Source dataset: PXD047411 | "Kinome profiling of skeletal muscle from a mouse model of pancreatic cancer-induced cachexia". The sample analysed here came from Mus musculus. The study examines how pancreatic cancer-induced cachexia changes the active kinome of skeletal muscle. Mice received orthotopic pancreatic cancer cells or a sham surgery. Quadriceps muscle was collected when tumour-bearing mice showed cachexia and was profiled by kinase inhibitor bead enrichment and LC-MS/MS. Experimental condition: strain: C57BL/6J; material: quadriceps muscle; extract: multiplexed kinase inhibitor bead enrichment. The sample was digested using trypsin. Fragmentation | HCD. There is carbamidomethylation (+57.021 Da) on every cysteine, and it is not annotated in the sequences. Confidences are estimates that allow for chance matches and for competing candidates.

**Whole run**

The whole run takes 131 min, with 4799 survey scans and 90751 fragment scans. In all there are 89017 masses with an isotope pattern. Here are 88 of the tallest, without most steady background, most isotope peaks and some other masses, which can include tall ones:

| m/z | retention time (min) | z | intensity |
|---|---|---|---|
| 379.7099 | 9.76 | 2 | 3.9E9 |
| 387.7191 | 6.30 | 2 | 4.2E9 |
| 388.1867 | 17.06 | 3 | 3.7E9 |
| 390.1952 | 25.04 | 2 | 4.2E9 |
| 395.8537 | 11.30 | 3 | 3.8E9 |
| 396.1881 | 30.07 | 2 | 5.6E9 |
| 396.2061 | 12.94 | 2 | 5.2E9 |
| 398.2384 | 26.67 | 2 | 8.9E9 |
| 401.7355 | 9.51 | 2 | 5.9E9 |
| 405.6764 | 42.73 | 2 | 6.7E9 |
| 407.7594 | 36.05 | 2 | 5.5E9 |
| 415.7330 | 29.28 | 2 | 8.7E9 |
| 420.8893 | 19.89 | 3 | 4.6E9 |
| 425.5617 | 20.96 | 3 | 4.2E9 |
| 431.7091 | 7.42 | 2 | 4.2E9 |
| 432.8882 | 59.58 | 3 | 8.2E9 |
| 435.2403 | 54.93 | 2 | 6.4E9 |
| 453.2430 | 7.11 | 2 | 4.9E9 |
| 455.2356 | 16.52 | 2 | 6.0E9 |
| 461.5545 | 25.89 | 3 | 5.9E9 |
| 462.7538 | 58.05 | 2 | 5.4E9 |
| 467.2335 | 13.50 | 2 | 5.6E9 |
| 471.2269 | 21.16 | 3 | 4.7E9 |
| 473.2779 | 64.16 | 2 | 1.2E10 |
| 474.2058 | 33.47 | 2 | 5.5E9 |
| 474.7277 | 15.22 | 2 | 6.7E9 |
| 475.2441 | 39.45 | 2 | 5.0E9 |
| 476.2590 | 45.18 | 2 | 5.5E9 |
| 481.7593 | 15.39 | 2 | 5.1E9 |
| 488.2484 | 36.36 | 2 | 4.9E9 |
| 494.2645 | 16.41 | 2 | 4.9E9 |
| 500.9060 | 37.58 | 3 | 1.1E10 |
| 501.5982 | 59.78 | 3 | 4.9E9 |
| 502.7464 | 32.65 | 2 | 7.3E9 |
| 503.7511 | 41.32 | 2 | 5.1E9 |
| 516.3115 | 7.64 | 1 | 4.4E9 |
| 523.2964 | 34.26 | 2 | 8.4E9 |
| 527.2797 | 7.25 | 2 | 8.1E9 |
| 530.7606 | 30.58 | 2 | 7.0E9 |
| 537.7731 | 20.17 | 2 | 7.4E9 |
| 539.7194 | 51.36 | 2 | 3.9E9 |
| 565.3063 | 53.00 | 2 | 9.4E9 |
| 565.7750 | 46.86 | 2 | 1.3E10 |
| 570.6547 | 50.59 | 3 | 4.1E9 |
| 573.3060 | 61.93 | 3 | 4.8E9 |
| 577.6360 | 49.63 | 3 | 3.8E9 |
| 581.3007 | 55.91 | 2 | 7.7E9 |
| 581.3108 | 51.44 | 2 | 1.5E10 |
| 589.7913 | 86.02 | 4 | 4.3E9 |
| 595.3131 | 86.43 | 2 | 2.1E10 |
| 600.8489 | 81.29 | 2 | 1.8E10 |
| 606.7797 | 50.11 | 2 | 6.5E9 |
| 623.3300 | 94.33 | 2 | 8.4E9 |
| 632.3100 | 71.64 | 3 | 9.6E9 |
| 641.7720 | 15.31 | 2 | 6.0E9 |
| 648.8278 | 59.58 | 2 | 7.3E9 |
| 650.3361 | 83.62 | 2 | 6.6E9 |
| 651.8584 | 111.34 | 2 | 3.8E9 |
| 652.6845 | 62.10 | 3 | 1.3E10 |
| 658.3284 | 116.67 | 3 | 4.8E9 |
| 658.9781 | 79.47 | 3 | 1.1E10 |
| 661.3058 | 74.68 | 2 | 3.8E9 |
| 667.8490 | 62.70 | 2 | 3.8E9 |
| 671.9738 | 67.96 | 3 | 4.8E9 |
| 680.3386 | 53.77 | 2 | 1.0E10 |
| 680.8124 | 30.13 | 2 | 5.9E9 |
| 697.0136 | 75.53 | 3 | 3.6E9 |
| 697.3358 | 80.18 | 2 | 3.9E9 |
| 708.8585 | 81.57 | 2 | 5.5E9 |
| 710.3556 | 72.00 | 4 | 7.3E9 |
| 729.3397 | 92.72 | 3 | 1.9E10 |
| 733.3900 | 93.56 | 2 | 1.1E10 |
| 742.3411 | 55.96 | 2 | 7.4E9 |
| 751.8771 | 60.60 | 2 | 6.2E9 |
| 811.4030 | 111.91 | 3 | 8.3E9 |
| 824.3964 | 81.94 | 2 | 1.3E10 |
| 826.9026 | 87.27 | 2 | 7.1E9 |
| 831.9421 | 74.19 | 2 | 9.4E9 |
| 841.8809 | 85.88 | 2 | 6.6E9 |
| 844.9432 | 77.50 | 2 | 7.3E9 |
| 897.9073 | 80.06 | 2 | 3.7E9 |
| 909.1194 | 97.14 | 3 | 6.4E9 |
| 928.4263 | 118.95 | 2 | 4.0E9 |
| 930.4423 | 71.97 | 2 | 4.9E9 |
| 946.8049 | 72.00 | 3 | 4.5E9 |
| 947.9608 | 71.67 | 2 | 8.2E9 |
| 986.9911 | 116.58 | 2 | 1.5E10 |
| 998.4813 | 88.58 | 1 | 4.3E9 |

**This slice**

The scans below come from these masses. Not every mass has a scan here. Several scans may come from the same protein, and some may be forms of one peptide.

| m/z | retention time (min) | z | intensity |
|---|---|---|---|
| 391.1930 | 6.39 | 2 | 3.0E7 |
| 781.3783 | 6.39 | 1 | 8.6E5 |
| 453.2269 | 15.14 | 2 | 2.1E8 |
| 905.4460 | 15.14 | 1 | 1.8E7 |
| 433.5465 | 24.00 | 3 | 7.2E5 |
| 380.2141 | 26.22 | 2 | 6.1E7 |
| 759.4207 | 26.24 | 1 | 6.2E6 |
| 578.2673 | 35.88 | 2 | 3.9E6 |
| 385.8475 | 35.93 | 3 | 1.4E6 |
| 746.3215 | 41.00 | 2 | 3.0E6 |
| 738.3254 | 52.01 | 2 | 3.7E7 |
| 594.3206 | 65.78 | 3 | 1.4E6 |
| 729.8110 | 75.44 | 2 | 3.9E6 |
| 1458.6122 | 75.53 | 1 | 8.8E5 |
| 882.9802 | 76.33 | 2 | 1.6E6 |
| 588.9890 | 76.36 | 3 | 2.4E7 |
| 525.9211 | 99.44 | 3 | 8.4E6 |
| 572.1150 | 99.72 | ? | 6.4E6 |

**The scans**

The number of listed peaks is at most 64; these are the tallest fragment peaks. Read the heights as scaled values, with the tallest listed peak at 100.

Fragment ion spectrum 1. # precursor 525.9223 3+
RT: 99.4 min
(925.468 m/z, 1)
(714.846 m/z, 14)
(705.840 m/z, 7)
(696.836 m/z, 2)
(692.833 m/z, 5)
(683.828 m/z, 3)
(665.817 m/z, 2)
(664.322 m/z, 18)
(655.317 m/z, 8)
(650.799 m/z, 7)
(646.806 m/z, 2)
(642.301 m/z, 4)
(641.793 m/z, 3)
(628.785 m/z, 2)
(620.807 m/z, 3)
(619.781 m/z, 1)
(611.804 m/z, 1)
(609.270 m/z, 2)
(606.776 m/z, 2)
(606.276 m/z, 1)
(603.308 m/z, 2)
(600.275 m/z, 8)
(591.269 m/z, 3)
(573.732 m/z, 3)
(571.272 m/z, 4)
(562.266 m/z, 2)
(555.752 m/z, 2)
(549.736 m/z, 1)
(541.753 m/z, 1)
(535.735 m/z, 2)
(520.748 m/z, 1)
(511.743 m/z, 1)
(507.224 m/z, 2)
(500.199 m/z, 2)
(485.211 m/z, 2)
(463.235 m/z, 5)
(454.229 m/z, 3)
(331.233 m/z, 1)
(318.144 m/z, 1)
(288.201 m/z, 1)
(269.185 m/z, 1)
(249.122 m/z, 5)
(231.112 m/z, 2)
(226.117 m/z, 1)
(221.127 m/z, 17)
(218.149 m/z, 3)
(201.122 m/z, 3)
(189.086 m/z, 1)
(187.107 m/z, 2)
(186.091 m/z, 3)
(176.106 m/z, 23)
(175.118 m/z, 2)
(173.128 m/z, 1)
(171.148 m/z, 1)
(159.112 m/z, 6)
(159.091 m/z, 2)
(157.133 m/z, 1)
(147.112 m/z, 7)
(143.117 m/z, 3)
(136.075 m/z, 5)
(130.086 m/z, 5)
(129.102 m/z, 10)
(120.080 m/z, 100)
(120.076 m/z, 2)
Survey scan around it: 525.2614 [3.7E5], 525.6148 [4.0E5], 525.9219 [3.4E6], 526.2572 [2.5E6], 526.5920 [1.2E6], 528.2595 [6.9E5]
Fragment ions: 120.08 -> immonium F, 129.10 -> y1-H2O, 130.09 -> y1-NH3, 147.11 -> y1, 159.11 -> SV-CO internal, 187.11 -> SV internal, 189.09 -> TS internal, 201.12 -> y2-NH3, 218.15 -> y2, 221.13 -> a2, 231.11 -> b2-H2O, 249.12 -> b2, 318.14 -> b3-H2O, 331.23 -> y3, 454.23 -> y8-H2O 2+, 463.24 -> y8 2+, 511.74 -> y9-H2O 2+, 520.75 -> y9 2+, 562.27 -> y10-H2O 2+, 571.27 -> y10 2+, 611.80 -> y11-H2O 2+, 620.81 -> y11 2+, 655.32 -> y12-H2O 2+, 664.32 -> y12 2+, 705.84 -> y13-H2O 2+, 714.85 -> y13 2+, 925.47 -> y8
Interpretation: FTSVTDSLEQVLAK, carrying a calcium ion in place of two protons (+37.947 Da) at an undetermined site
Est. probability: 90%
Protein: Nebulin (Neb, A0A571BF58)

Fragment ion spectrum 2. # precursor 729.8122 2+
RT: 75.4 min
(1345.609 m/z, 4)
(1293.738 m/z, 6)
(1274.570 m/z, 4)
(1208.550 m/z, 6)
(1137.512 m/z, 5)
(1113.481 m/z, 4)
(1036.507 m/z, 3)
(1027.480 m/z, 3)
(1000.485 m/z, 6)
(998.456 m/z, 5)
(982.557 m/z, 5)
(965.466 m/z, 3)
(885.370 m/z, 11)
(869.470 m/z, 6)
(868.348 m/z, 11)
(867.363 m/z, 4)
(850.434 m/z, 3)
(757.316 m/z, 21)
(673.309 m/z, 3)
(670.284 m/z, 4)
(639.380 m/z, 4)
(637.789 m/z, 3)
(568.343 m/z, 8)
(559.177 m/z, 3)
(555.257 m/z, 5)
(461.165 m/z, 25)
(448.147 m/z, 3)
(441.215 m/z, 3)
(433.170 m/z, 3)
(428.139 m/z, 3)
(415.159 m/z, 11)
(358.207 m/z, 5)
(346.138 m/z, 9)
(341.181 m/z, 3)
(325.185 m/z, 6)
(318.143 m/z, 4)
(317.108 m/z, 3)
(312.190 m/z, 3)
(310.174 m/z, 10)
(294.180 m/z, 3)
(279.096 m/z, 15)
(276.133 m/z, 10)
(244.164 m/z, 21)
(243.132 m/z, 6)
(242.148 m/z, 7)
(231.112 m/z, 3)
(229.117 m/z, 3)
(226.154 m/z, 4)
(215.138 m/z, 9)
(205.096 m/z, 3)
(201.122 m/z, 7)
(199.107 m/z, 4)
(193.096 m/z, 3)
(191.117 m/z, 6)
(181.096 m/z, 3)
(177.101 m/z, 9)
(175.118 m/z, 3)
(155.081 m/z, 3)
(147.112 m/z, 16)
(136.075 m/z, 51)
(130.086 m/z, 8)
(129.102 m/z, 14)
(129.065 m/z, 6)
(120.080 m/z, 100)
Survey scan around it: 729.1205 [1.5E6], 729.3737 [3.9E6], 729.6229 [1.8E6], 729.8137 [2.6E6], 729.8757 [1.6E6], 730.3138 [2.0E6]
Fragment ions: 129.10 -> y1-H2O, 130.09 -> y1-NH3, 136.08 -> immonium Y, 147.11 -> y1, 155.08 -> a2, 310.17 -> y2, 317.11 -> SDN internal, 318.14 -> a3, 346.14 -> b3, 433.17 -> a4, 441.22 -> y3, 448.15 -> SDNM internal, 461.17 -> b4, 555.26 -> y4, 670.28 -> y5, 757.32 -> y6, 867.36 -> y7-H2O, 868.35 -> y7-NH3, 885.37 -> y7, 998.46 -> y8, 1113.48 -> y9
Interpretation: (-17.03)-QAYDLQSDNMYK
Est. probability: 99%
Protein: Nebulin (Neb, A0A571BF58)

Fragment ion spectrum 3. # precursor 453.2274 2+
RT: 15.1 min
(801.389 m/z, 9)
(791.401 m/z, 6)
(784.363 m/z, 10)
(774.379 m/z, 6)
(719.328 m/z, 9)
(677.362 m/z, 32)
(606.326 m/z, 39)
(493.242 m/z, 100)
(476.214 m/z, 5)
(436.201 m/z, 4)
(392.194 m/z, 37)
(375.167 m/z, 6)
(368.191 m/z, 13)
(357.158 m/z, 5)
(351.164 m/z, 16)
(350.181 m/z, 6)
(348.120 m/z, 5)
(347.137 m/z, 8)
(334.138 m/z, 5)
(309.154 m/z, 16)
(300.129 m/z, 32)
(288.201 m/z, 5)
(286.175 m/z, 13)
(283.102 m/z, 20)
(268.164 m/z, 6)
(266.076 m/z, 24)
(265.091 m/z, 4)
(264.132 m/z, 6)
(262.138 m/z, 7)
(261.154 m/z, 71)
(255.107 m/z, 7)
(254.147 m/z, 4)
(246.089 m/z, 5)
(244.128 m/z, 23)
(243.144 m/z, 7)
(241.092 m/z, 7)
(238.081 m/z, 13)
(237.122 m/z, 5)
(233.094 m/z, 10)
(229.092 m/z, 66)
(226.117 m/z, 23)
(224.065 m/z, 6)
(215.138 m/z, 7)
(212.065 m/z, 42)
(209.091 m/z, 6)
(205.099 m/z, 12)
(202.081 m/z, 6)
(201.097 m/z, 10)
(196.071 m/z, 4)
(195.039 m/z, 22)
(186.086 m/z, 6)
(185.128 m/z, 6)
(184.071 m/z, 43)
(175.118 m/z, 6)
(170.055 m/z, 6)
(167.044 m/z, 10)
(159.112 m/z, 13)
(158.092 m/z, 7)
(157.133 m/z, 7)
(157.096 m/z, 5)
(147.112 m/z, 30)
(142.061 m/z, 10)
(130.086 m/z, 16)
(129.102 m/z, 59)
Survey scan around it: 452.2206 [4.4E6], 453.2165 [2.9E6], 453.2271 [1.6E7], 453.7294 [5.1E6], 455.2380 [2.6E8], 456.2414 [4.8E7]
Fragment ions: 129.10 -> y1-H2O, 130.09 -> y1-NH3, 147.11 -> y1, 157.13 -> AI-CO internal, 158.09 -> NA-CO internal, 185.13 -> AI internal, 186.09 -> NA internal, 201.10 -> a2, 205.10 -> TM-CO internal, 212.07 -> b2-NH3, 215.14 -> IT internal, 229.09 -> b2, 233.09 -> TM internal, 243.14 -> y2-H2O, 244.13 -> y2-NH3, 246.09 -> MN internal, 261.15 -> y2, 268.16 -> AIT-H2O internal, 283.10 -> b3-NH3, 286.18 -> AIT internal, 300.13 -> b3, 347.14 -> TMN internal, 375.17 -> y3-NH3, 392.19 -> y3, 476.21 -> y4-NH3, 493.24 -> y4, 606.33 -> y5, 677.36 -> y6, 774.38 -> y7-NH3, 791.40 -> y7
Interpretation: NNAITMNK
Est. probability: 99%
Protein: Nebulin (Neb, A0A571BF58)

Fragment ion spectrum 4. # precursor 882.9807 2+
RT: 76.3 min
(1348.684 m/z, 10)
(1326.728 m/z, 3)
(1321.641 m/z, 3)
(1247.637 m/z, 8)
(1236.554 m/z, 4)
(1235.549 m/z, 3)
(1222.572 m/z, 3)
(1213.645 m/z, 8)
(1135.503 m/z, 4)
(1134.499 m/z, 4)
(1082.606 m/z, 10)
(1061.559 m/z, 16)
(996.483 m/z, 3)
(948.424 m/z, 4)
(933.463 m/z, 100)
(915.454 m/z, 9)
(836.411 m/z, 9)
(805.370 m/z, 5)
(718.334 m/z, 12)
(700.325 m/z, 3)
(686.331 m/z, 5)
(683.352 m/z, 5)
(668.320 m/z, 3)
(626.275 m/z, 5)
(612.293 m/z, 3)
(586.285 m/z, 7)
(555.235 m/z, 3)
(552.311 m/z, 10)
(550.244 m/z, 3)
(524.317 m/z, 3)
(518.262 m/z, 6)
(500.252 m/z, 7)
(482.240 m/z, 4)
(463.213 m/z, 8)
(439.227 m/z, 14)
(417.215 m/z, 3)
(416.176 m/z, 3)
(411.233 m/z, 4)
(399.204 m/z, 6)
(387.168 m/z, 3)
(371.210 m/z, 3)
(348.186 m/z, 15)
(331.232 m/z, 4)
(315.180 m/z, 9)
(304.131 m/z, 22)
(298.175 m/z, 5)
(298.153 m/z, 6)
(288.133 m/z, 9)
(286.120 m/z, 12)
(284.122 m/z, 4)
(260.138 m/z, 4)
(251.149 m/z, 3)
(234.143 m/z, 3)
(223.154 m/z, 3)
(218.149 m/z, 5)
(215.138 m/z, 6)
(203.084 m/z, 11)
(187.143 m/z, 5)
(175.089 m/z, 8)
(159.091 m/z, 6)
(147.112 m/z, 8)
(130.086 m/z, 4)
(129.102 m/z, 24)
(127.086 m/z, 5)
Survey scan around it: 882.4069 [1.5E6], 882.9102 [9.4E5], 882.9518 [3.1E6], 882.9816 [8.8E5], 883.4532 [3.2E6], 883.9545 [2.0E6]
Fragment ions: 129.10 -> y1-H2O, 130.09 -> y1-NH3, 147.11 -> y1, 218.15 -> y2, 331.23 -> y3, 411.23 -> a4, 439.23 -> b4, 524.32 -> a5, 552.31 -> b5, 683.35 -> b6, 996.48 -> b9, 1082.61 -> y10, 1213.65 -> y11, 1222.57 -> b11, 1321.64 -> b12, 1326.73 -> y12
Interpretation: TTVHIMPDTPEVILAK
Est. probability: 99%
Protein: Nebulin (Neb, A0A571BF58)
Another precursor seems to contribute: AMTITWKPPLYDGGSK, charge 2, m/z 882.95; its peaks: 203.08 -> b2, 234.14 -> y2, 304.13 -> b3, 348.19 -> y4, 417.22 -> b4, 463.21 -> y5, 518.26 -> b5, 626.28 -> y6, 836.41 -> y8, 933.46 -> y9, 1061.56 -> y10, 1247.64 -> y11, 1348.68 -> y12

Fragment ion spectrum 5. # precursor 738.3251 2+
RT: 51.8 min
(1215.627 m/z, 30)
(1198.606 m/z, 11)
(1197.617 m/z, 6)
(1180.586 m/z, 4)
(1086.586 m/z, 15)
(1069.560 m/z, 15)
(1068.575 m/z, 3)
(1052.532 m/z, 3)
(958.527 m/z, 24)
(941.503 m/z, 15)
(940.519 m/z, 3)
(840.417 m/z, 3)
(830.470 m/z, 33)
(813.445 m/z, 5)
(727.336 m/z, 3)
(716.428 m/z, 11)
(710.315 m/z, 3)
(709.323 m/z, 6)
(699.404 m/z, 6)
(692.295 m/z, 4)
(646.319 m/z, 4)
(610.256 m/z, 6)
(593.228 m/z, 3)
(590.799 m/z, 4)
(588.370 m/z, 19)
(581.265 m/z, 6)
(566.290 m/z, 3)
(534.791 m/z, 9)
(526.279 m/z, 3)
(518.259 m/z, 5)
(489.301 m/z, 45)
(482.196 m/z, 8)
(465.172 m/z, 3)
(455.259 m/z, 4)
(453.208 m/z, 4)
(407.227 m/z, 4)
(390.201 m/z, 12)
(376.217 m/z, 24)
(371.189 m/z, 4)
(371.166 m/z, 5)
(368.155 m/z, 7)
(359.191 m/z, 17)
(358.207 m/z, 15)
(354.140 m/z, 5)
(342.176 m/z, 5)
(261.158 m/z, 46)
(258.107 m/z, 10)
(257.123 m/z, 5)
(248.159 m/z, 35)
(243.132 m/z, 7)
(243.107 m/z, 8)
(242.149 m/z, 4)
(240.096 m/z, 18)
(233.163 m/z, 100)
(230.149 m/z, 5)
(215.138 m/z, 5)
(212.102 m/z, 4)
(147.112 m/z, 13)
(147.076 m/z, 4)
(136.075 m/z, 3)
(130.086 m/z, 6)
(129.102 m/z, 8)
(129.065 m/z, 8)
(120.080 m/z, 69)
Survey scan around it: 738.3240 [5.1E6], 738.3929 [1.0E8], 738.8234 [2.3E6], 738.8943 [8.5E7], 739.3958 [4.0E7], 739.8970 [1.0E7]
Fragment ions: 129.10 -> y1-H2O, 130.09 -> y1-NH3, 136.08 -> immonium Y, 147.11 -> y1
Interpretation: QAYDLQSDNMYK
Est. probability: 60%
Runners-up: another sequence or form (40%)
Protein: Nebulin (Neb, A0A571BF58), if the peptide is right
Another precursor seems to contribute: FLEQQNQVLQTK, charge 2, m/z 738.39; its peaks: 248.16 -> y2, 261.16 -> b2, 376.22 -> y3, 390.20 -> b3, 489.30 -> y4, 518.26 -> b4, 588.37 -> y5, 646.32 -> b5, 716.43 -> y6, 830.47 -> y7, 958.53 -> y8, 1086.59 -> y9, 1215.63 -> y10

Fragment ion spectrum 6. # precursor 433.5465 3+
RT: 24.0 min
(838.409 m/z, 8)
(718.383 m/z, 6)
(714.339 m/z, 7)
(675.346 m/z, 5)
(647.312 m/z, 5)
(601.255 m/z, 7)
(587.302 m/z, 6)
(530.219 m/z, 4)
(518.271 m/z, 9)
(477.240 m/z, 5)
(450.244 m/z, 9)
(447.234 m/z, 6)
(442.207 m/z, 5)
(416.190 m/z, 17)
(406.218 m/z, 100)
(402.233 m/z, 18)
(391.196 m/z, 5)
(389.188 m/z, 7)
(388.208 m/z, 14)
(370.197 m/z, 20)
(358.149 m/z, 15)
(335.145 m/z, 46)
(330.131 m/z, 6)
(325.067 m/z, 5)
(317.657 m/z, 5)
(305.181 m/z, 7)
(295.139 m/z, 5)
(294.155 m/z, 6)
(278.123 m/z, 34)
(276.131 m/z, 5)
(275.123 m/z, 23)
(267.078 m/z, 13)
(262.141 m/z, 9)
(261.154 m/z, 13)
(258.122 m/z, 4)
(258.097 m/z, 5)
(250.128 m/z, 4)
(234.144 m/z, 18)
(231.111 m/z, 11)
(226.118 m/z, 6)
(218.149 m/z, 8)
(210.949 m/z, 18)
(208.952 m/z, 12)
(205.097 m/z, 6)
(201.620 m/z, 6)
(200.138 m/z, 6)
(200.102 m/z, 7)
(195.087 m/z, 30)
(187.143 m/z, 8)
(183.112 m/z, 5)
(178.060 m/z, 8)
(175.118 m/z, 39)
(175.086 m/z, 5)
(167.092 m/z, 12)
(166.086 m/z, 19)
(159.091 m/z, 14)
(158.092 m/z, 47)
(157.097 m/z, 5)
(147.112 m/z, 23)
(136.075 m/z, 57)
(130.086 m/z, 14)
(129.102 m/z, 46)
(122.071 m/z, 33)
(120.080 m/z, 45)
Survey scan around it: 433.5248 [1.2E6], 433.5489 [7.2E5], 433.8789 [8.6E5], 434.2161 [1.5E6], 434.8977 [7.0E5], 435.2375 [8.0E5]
Fragment ions: 129.10 -> y1-H2O, 130.09 -> y1-NH3, 136.08 -> immonium Y, 147.11 -> y1, 159.09 -> immonium W, 261.15 -> y2, 275.12 -> b2, 317.66 -> b5-H2O 2+, 370.20 -> b3-H2O, 388.21 -> b3, 447.23 -> y3, 518.27 -> y4, 647.31 -> y5
Interpretation: HHLYTEAWNK
Est. probability: 99%
Protein: Nebulin (Neb, A0A571BF58)

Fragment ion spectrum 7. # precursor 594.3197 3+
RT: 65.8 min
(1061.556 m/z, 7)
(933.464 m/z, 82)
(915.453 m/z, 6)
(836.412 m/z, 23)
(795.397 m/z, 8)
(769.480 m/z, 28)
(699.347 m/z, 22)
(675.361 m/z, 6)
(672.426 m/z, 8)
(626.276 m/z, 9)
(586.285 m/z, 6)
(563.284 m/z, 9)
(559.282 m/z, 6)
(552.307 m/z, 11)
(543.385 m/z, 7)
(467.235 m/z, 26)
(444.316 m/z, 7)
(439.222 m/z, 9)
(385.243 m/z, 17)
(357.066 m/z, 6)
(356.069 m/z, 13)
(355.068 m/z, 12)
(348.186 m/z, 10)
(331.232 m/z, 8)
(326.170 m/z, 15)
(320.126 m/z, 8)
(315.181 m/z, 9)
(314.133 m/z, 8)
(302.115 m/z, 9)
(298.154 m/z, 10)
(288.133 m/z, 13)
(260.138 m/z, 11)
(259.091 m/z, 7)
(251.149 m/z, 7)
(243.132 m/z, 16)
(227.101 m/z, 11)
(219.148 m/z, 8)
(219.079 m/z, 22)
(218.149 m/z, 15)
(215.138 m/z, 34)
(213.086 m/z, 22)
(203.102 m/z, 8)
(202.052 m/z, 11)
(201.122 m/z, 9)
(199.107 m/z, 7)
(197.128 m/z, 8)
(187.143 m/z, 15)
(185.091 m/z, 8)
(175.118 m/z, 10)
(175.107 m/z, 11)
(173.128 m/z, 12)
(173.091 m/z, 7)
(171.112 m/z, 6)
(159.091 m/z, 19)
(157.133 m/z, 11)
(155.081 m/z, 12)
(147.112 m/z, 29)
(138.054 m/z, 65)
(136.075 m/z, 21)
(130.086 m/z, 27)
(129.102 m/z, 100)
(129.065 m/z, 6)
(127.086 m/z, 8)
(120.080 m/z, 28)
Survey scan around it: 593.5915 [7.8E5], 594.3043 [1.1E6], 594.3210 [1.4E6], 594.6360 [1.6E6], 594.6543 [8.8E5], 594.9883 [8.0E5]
Compared with scan 4, the neutral mass is about 15.99 Da heavier. Recurring here: scan 4's b5, y1, y2 and y3. Moved by the same mass: scan 4's b6 to 699.35.
Fragment ions: 129.10 -> y1-H2O, 130.09 -> y1-NH3, 147.11 -> y1, 175.11 -> a2, 185.09 -> b2-H2O, 201.12 -> y2-NH3, 203.10 -> b2, 218.15 -> y2, 314.13 -> PDT internal, 326.17 -> PEV internal, 331.23 -> y3, 385.24 -> y7 2+, 444.32 -> y4, 543.39 -> y5, 552.31 -> b5, 672.43 -> y6, 699.35 -> b6, 769.48 -> y7
Interpretation: TTVHIM(+15.99)PDTPEVILAK
Est. probability: 99%
Protein: Nebulin (Neb, A0A571BF58)
Another precursor seems to contribute: AM(+15.99)TITWKPPLYDGGSK, charge 3, m/z 594.30; its peaks: 219.08 -> b2, 320.13 -> b3, 348.19 -> y4, 626.28 -> y6, 836.41 -> y8, 933.46 -> y9, 1061.56 -> y10

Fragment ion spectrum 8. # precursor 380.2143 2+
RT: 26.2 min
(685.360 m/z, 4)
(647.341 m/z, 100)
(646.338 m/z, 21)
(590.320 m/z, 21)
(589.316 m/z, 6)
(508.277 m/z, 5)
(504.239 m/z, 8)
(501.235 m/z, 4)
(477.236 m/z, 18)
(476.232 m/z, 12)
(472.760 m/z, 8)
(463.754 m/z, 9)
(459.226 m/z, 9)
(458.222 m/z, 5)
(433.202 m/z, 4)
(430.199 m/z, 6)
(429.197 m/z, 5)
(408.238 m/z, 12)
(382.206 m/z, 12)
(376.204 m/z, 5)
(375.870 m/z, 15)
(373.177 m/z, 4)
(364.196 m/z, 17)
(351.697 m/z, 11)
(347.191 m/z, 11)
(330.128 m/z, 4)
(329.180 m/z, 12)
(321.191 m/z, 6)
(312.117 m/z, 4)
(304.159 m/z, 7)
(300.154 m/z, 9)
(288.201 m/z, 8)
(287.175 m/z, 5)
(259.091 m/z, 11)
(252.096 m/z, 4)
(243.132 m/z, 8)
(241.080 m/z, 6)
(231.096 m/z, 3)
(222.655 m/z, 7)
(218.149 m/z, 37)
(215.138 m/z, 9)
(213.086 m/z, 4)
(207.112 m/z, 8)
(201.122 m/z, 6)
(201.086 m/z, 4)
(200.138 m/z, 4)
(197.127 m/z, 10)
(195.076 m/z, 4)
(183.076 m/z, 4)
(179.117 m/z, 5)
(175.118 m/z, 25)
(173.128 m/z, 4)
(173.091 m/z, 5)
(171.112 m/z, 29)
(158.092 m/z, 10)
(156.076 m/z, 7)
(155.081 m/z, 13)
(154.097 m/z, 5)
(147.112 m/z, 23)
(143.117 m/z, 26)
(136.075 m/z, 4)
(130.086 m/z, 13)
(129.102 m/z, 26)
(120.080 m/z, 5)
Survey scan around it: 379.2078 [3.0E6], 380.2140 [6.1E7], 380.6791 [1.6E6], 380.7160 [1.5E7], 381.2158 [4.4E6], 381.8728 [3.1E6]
Fragment ions: 129.10 -> y1-H2O, 130.09 -> y1-NH3, 143.12 -> a2, 147.11 -> y1, 171.11 -> b2, 200.14 -> y2-H2O, 201.12 -> y2-NH3, 218.15 -> y2, 300.15 -> GLE internal, 312.12 -> EEA-H2O internal, 329.18 -> y3-H2O, 330.13 -> EEA internal, 347.19 -> y3, 429.20 -> GLEE internal, 458.22 -> y4-H2O, 476.23 -> y4, 589.32 -> y5, 646.34 -> y6
Interpretation: LGLEEAK
Est. probability: 99%
Protein: Nebulin (Neb, A0A571BF58)

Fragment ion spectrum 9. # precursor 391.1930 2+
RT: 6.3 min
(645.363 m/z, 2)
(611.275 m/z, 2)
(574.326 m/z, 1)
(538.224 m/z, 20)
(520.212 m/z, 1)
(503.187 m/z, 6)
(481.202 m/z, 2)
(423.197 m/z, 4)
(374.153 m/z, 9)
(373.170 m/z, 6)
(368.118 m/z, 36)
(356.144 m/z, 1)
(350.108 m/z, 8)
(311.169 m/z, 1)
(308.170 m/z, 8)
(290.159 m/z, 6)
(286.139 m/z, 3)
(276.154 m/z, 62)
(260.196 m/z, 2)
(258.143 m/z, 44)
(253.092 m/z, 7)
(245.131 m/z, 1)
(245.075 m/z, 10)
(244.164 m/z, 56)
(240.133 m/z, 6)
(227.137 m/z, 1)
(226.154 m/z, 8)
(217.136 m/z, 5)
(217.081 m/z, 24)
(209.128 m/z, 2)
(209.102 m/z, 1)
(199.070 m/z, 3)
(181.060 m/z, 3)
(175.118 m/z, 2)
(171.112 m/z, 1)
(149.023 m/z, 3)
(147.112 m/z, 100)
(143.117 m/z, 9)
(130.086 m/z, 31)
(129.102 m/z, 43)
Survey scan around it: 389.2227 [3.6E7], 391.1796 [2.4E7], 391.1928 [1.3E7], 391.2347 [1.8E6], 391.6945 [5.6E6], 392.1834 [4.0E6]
Fragment ions: 129.10 -> y1-H2O, 130.09 -> y1-NH3, 143.12 -> a2, 147.11 -> y1, 171.11 -> b2, 226.15 -> y2-H2O, 227.14 -> y2-NH3, 244.16 -> y2, 253.09 -> HD internal, 290.16 -> b3-H2O, 308.17 -> b3, 368.12 -> HDD internal, 423.20 -> b4, 481.20 -> IHDD internal, 520.21 -> b5-H2O, 538.22 -> b5, 611.28 -> y5
Interpretation: GIHDDPK
Est. probability: 98%
Protein: Nebulin (Neb, A0A571BF58)

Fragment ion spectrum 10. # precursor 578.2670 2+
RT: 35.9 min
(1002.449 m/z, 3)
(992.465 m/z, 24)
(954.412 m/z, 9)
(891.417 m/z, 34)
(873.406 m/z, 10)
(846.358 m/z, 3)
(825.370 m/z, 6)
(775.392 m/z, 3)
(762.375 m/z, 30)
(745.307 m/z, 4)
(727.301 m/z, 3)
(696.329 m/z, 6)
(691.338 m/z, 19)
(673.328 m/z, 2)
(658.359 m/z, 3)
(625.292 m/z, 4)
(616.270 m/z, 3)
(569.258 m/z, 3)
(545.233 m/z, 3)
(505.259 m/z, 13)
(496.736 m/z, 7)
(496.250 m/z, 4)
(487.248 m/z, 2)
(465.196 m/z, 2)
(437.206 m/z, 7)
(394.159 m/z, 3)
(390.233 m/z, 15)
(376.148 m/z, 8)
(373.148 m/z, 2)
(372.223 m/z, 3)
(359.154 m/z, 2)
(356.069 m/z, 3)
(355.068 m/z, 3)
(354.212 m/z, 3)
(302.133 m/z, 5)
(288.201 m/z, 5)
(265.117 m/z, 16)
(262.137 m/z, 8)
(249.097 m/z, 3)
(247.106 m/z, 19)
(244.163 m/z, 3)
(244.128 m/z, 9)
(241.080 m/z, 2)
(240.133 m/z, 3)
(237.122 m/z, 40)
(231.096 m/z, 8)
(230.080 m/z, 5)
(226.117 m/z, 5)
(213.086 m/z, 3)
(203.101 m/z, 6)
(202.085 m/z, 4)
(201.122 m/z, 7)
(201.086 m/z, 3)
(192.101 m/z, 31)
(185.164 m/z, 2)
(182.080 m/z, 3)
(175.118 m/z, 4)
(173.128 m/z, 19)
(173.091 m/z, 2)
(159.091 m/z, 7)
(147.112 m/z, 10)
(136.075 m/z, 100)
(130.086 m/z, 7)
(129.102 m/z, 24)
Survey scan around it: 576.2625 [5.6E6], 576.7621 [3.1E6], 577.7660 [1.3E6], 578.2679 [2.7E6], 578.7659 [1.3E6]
Fragment ions: 129.10 -> y1-H2O, 130.09 -> y1-NH3, 136.08 -> immonium Y, 147.11 -> y1, 159.09 -> immonium W, 173.09 -> EA-CO internal, 201.09 -> EA internal, 203.10 -> TE-CO internal, 213.09 -> TE-H2O internal, 231.10 -> TE internal, 237.12 -> a2, 244.13 -> y2-H2O, 247.11 -> b2-H2O, 262.14 -> y2, 265.12 -> b2, 302.13 -> TEA internal, 359.15 -> DKD internal, 372.22 -> y3-H2O, 373.15 -> AWD internal, 376.15 -> b3-H2O, 390.23 -> y3, 394.16 -> b3, 437.21 -> y7-H2O 2+, 465.20 -> b4, 487.25 -> y4-H2O, 496.74 -> y8 2+, 505.26 -> y4, 545.23 -> WDKD internal, 569.26 -> precursor-H2O 2+, 673.33 -> y5-H2O, 691.34 -> y5, 762.38 -> y6, 873.41 -> y7-H2O, 891.42 -> y7, 992.47 -> y8
Interpretation: YTEAWDKDK
Est. probability: 99%
Protein: Nebulin (Neb, A0A571BF58)

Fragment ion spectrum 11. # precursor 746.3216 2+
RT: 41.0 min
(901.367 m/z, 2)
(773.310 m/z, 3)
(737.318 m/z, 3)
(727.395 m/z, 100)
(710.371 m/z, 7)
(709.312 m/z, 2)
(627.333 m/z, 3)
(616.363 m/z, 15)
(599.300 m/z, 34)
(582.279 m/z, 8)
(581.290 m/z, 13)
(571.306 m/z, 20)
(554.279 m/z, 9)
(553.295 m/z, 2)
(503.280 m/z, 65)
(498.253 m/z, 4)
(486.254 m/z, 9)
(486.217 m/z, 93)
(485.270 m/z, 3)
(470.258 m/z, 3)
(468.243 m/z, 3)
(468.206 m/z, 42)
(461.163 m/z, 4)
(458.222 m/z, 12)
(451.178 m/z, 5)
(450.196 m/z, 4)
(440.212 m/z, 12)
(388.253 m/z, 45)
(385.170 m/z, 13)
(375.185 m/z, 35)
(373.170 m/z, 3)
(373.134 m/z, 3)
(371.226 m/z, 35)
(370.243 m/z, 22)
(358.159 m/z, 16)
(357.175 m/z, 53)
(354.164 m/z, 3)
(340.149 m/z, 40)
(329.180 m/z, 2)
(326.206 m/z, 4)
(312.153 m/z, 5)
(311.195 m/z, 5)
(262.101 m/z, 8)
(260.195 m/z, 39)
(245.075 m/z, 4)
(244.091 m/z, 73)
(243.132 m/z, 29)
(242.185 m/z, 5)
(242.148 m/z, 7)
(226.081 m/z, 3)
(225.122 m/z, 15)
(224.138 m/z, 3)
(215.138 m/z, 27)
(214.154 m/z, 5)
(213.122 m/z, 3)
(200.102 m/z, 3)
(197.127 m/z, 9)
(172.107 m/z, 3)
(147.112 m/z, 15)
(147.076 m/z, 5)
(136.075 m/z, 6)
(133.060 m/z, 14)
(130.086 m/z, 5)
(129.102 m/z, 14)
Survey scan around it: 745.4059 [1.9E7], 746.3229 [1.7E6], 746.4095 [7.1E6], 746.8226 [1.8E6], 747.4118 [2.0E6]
Fragment ions: 129.10 -> y1-H2O, 130.09 -> y1-NH3, 136.08 -> immonium Y, 147.11 -> y1, 172.11 -> a2, 200.10 -> b2, 461.16 -> b4-NH3, 709.31 -> y6-CH4SO, 737.32 -> precursor-H2O 2+, 773.31 -> y6, 901.37 -> y7
Interpretation: QAYDLQSDNM(+15.99)YK
Est. probability: 90%
Protein: Nebulin (Neb, A0A571BF58)

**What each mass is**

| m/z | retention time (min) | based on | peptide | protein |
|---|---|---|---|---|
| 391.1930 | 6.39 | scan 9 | GIHDDPK | Neb |
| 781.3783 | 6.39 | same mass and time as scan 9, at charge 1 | GIHDDPK | Neb |
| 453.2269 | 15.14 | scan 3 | NNAITMNK | Neb |
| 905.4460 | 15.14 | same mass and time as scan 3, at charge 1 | NNAITMNK | Neb |
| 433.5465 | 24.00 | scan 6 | HHLYTEAWNK | Neb |
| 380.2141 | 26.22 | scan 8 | LGLEEAK | Neb |
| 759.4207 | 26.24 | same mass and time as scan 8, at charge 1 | LGLEEAK | Neb |
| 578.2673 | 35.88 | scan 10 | YTEAWDKDK | Neb |
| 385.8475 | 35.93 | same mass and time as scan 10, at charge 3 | YTEAWDKDK | Neb |
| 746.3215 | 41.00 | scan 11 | QAYDLQSDNM(+15.99)YK | Neb |
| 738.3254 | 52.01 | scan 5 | QAYDLQSDNMYK (uncertain) | Neb, if the peptide is right |
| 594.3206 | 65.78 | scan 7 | TTVHIM(+15.99)PDTPEVILAK | Neb |
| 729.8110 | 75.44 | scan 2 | (-17.03)-QAYDLQSDNMYK | Neb |
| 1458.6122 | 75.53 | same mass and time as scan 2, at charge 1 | (-17.03)-QAYDLQSDNMYK | Neb |
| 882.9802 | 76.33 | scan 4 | TTVHIMPDTPEVILAK | Neb |
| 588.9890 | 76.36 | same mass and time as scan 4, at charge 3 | TTVHIMPDTPEVILAK | Neb |
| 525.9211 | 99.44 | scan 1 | FTSVTDSLEQVLAK and a calcium ion in place of two protons (+37.947 Da), position not fixed by the fragments | Neb |
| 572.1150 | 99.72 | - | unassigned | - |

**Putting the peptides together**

- Scans 1, 2, 3, 4, 6, 7, 8, 9, 10 and 11: 8 peptides of Nebulin (Neb, A0A571BF58). These scans cover residues 2715-2724, 2727-2742, 2755-2761, 2805-2811, 2883-2894, 2937-2958 and 2961-2969 of its 7523 residues. Scan 5 may belong here too.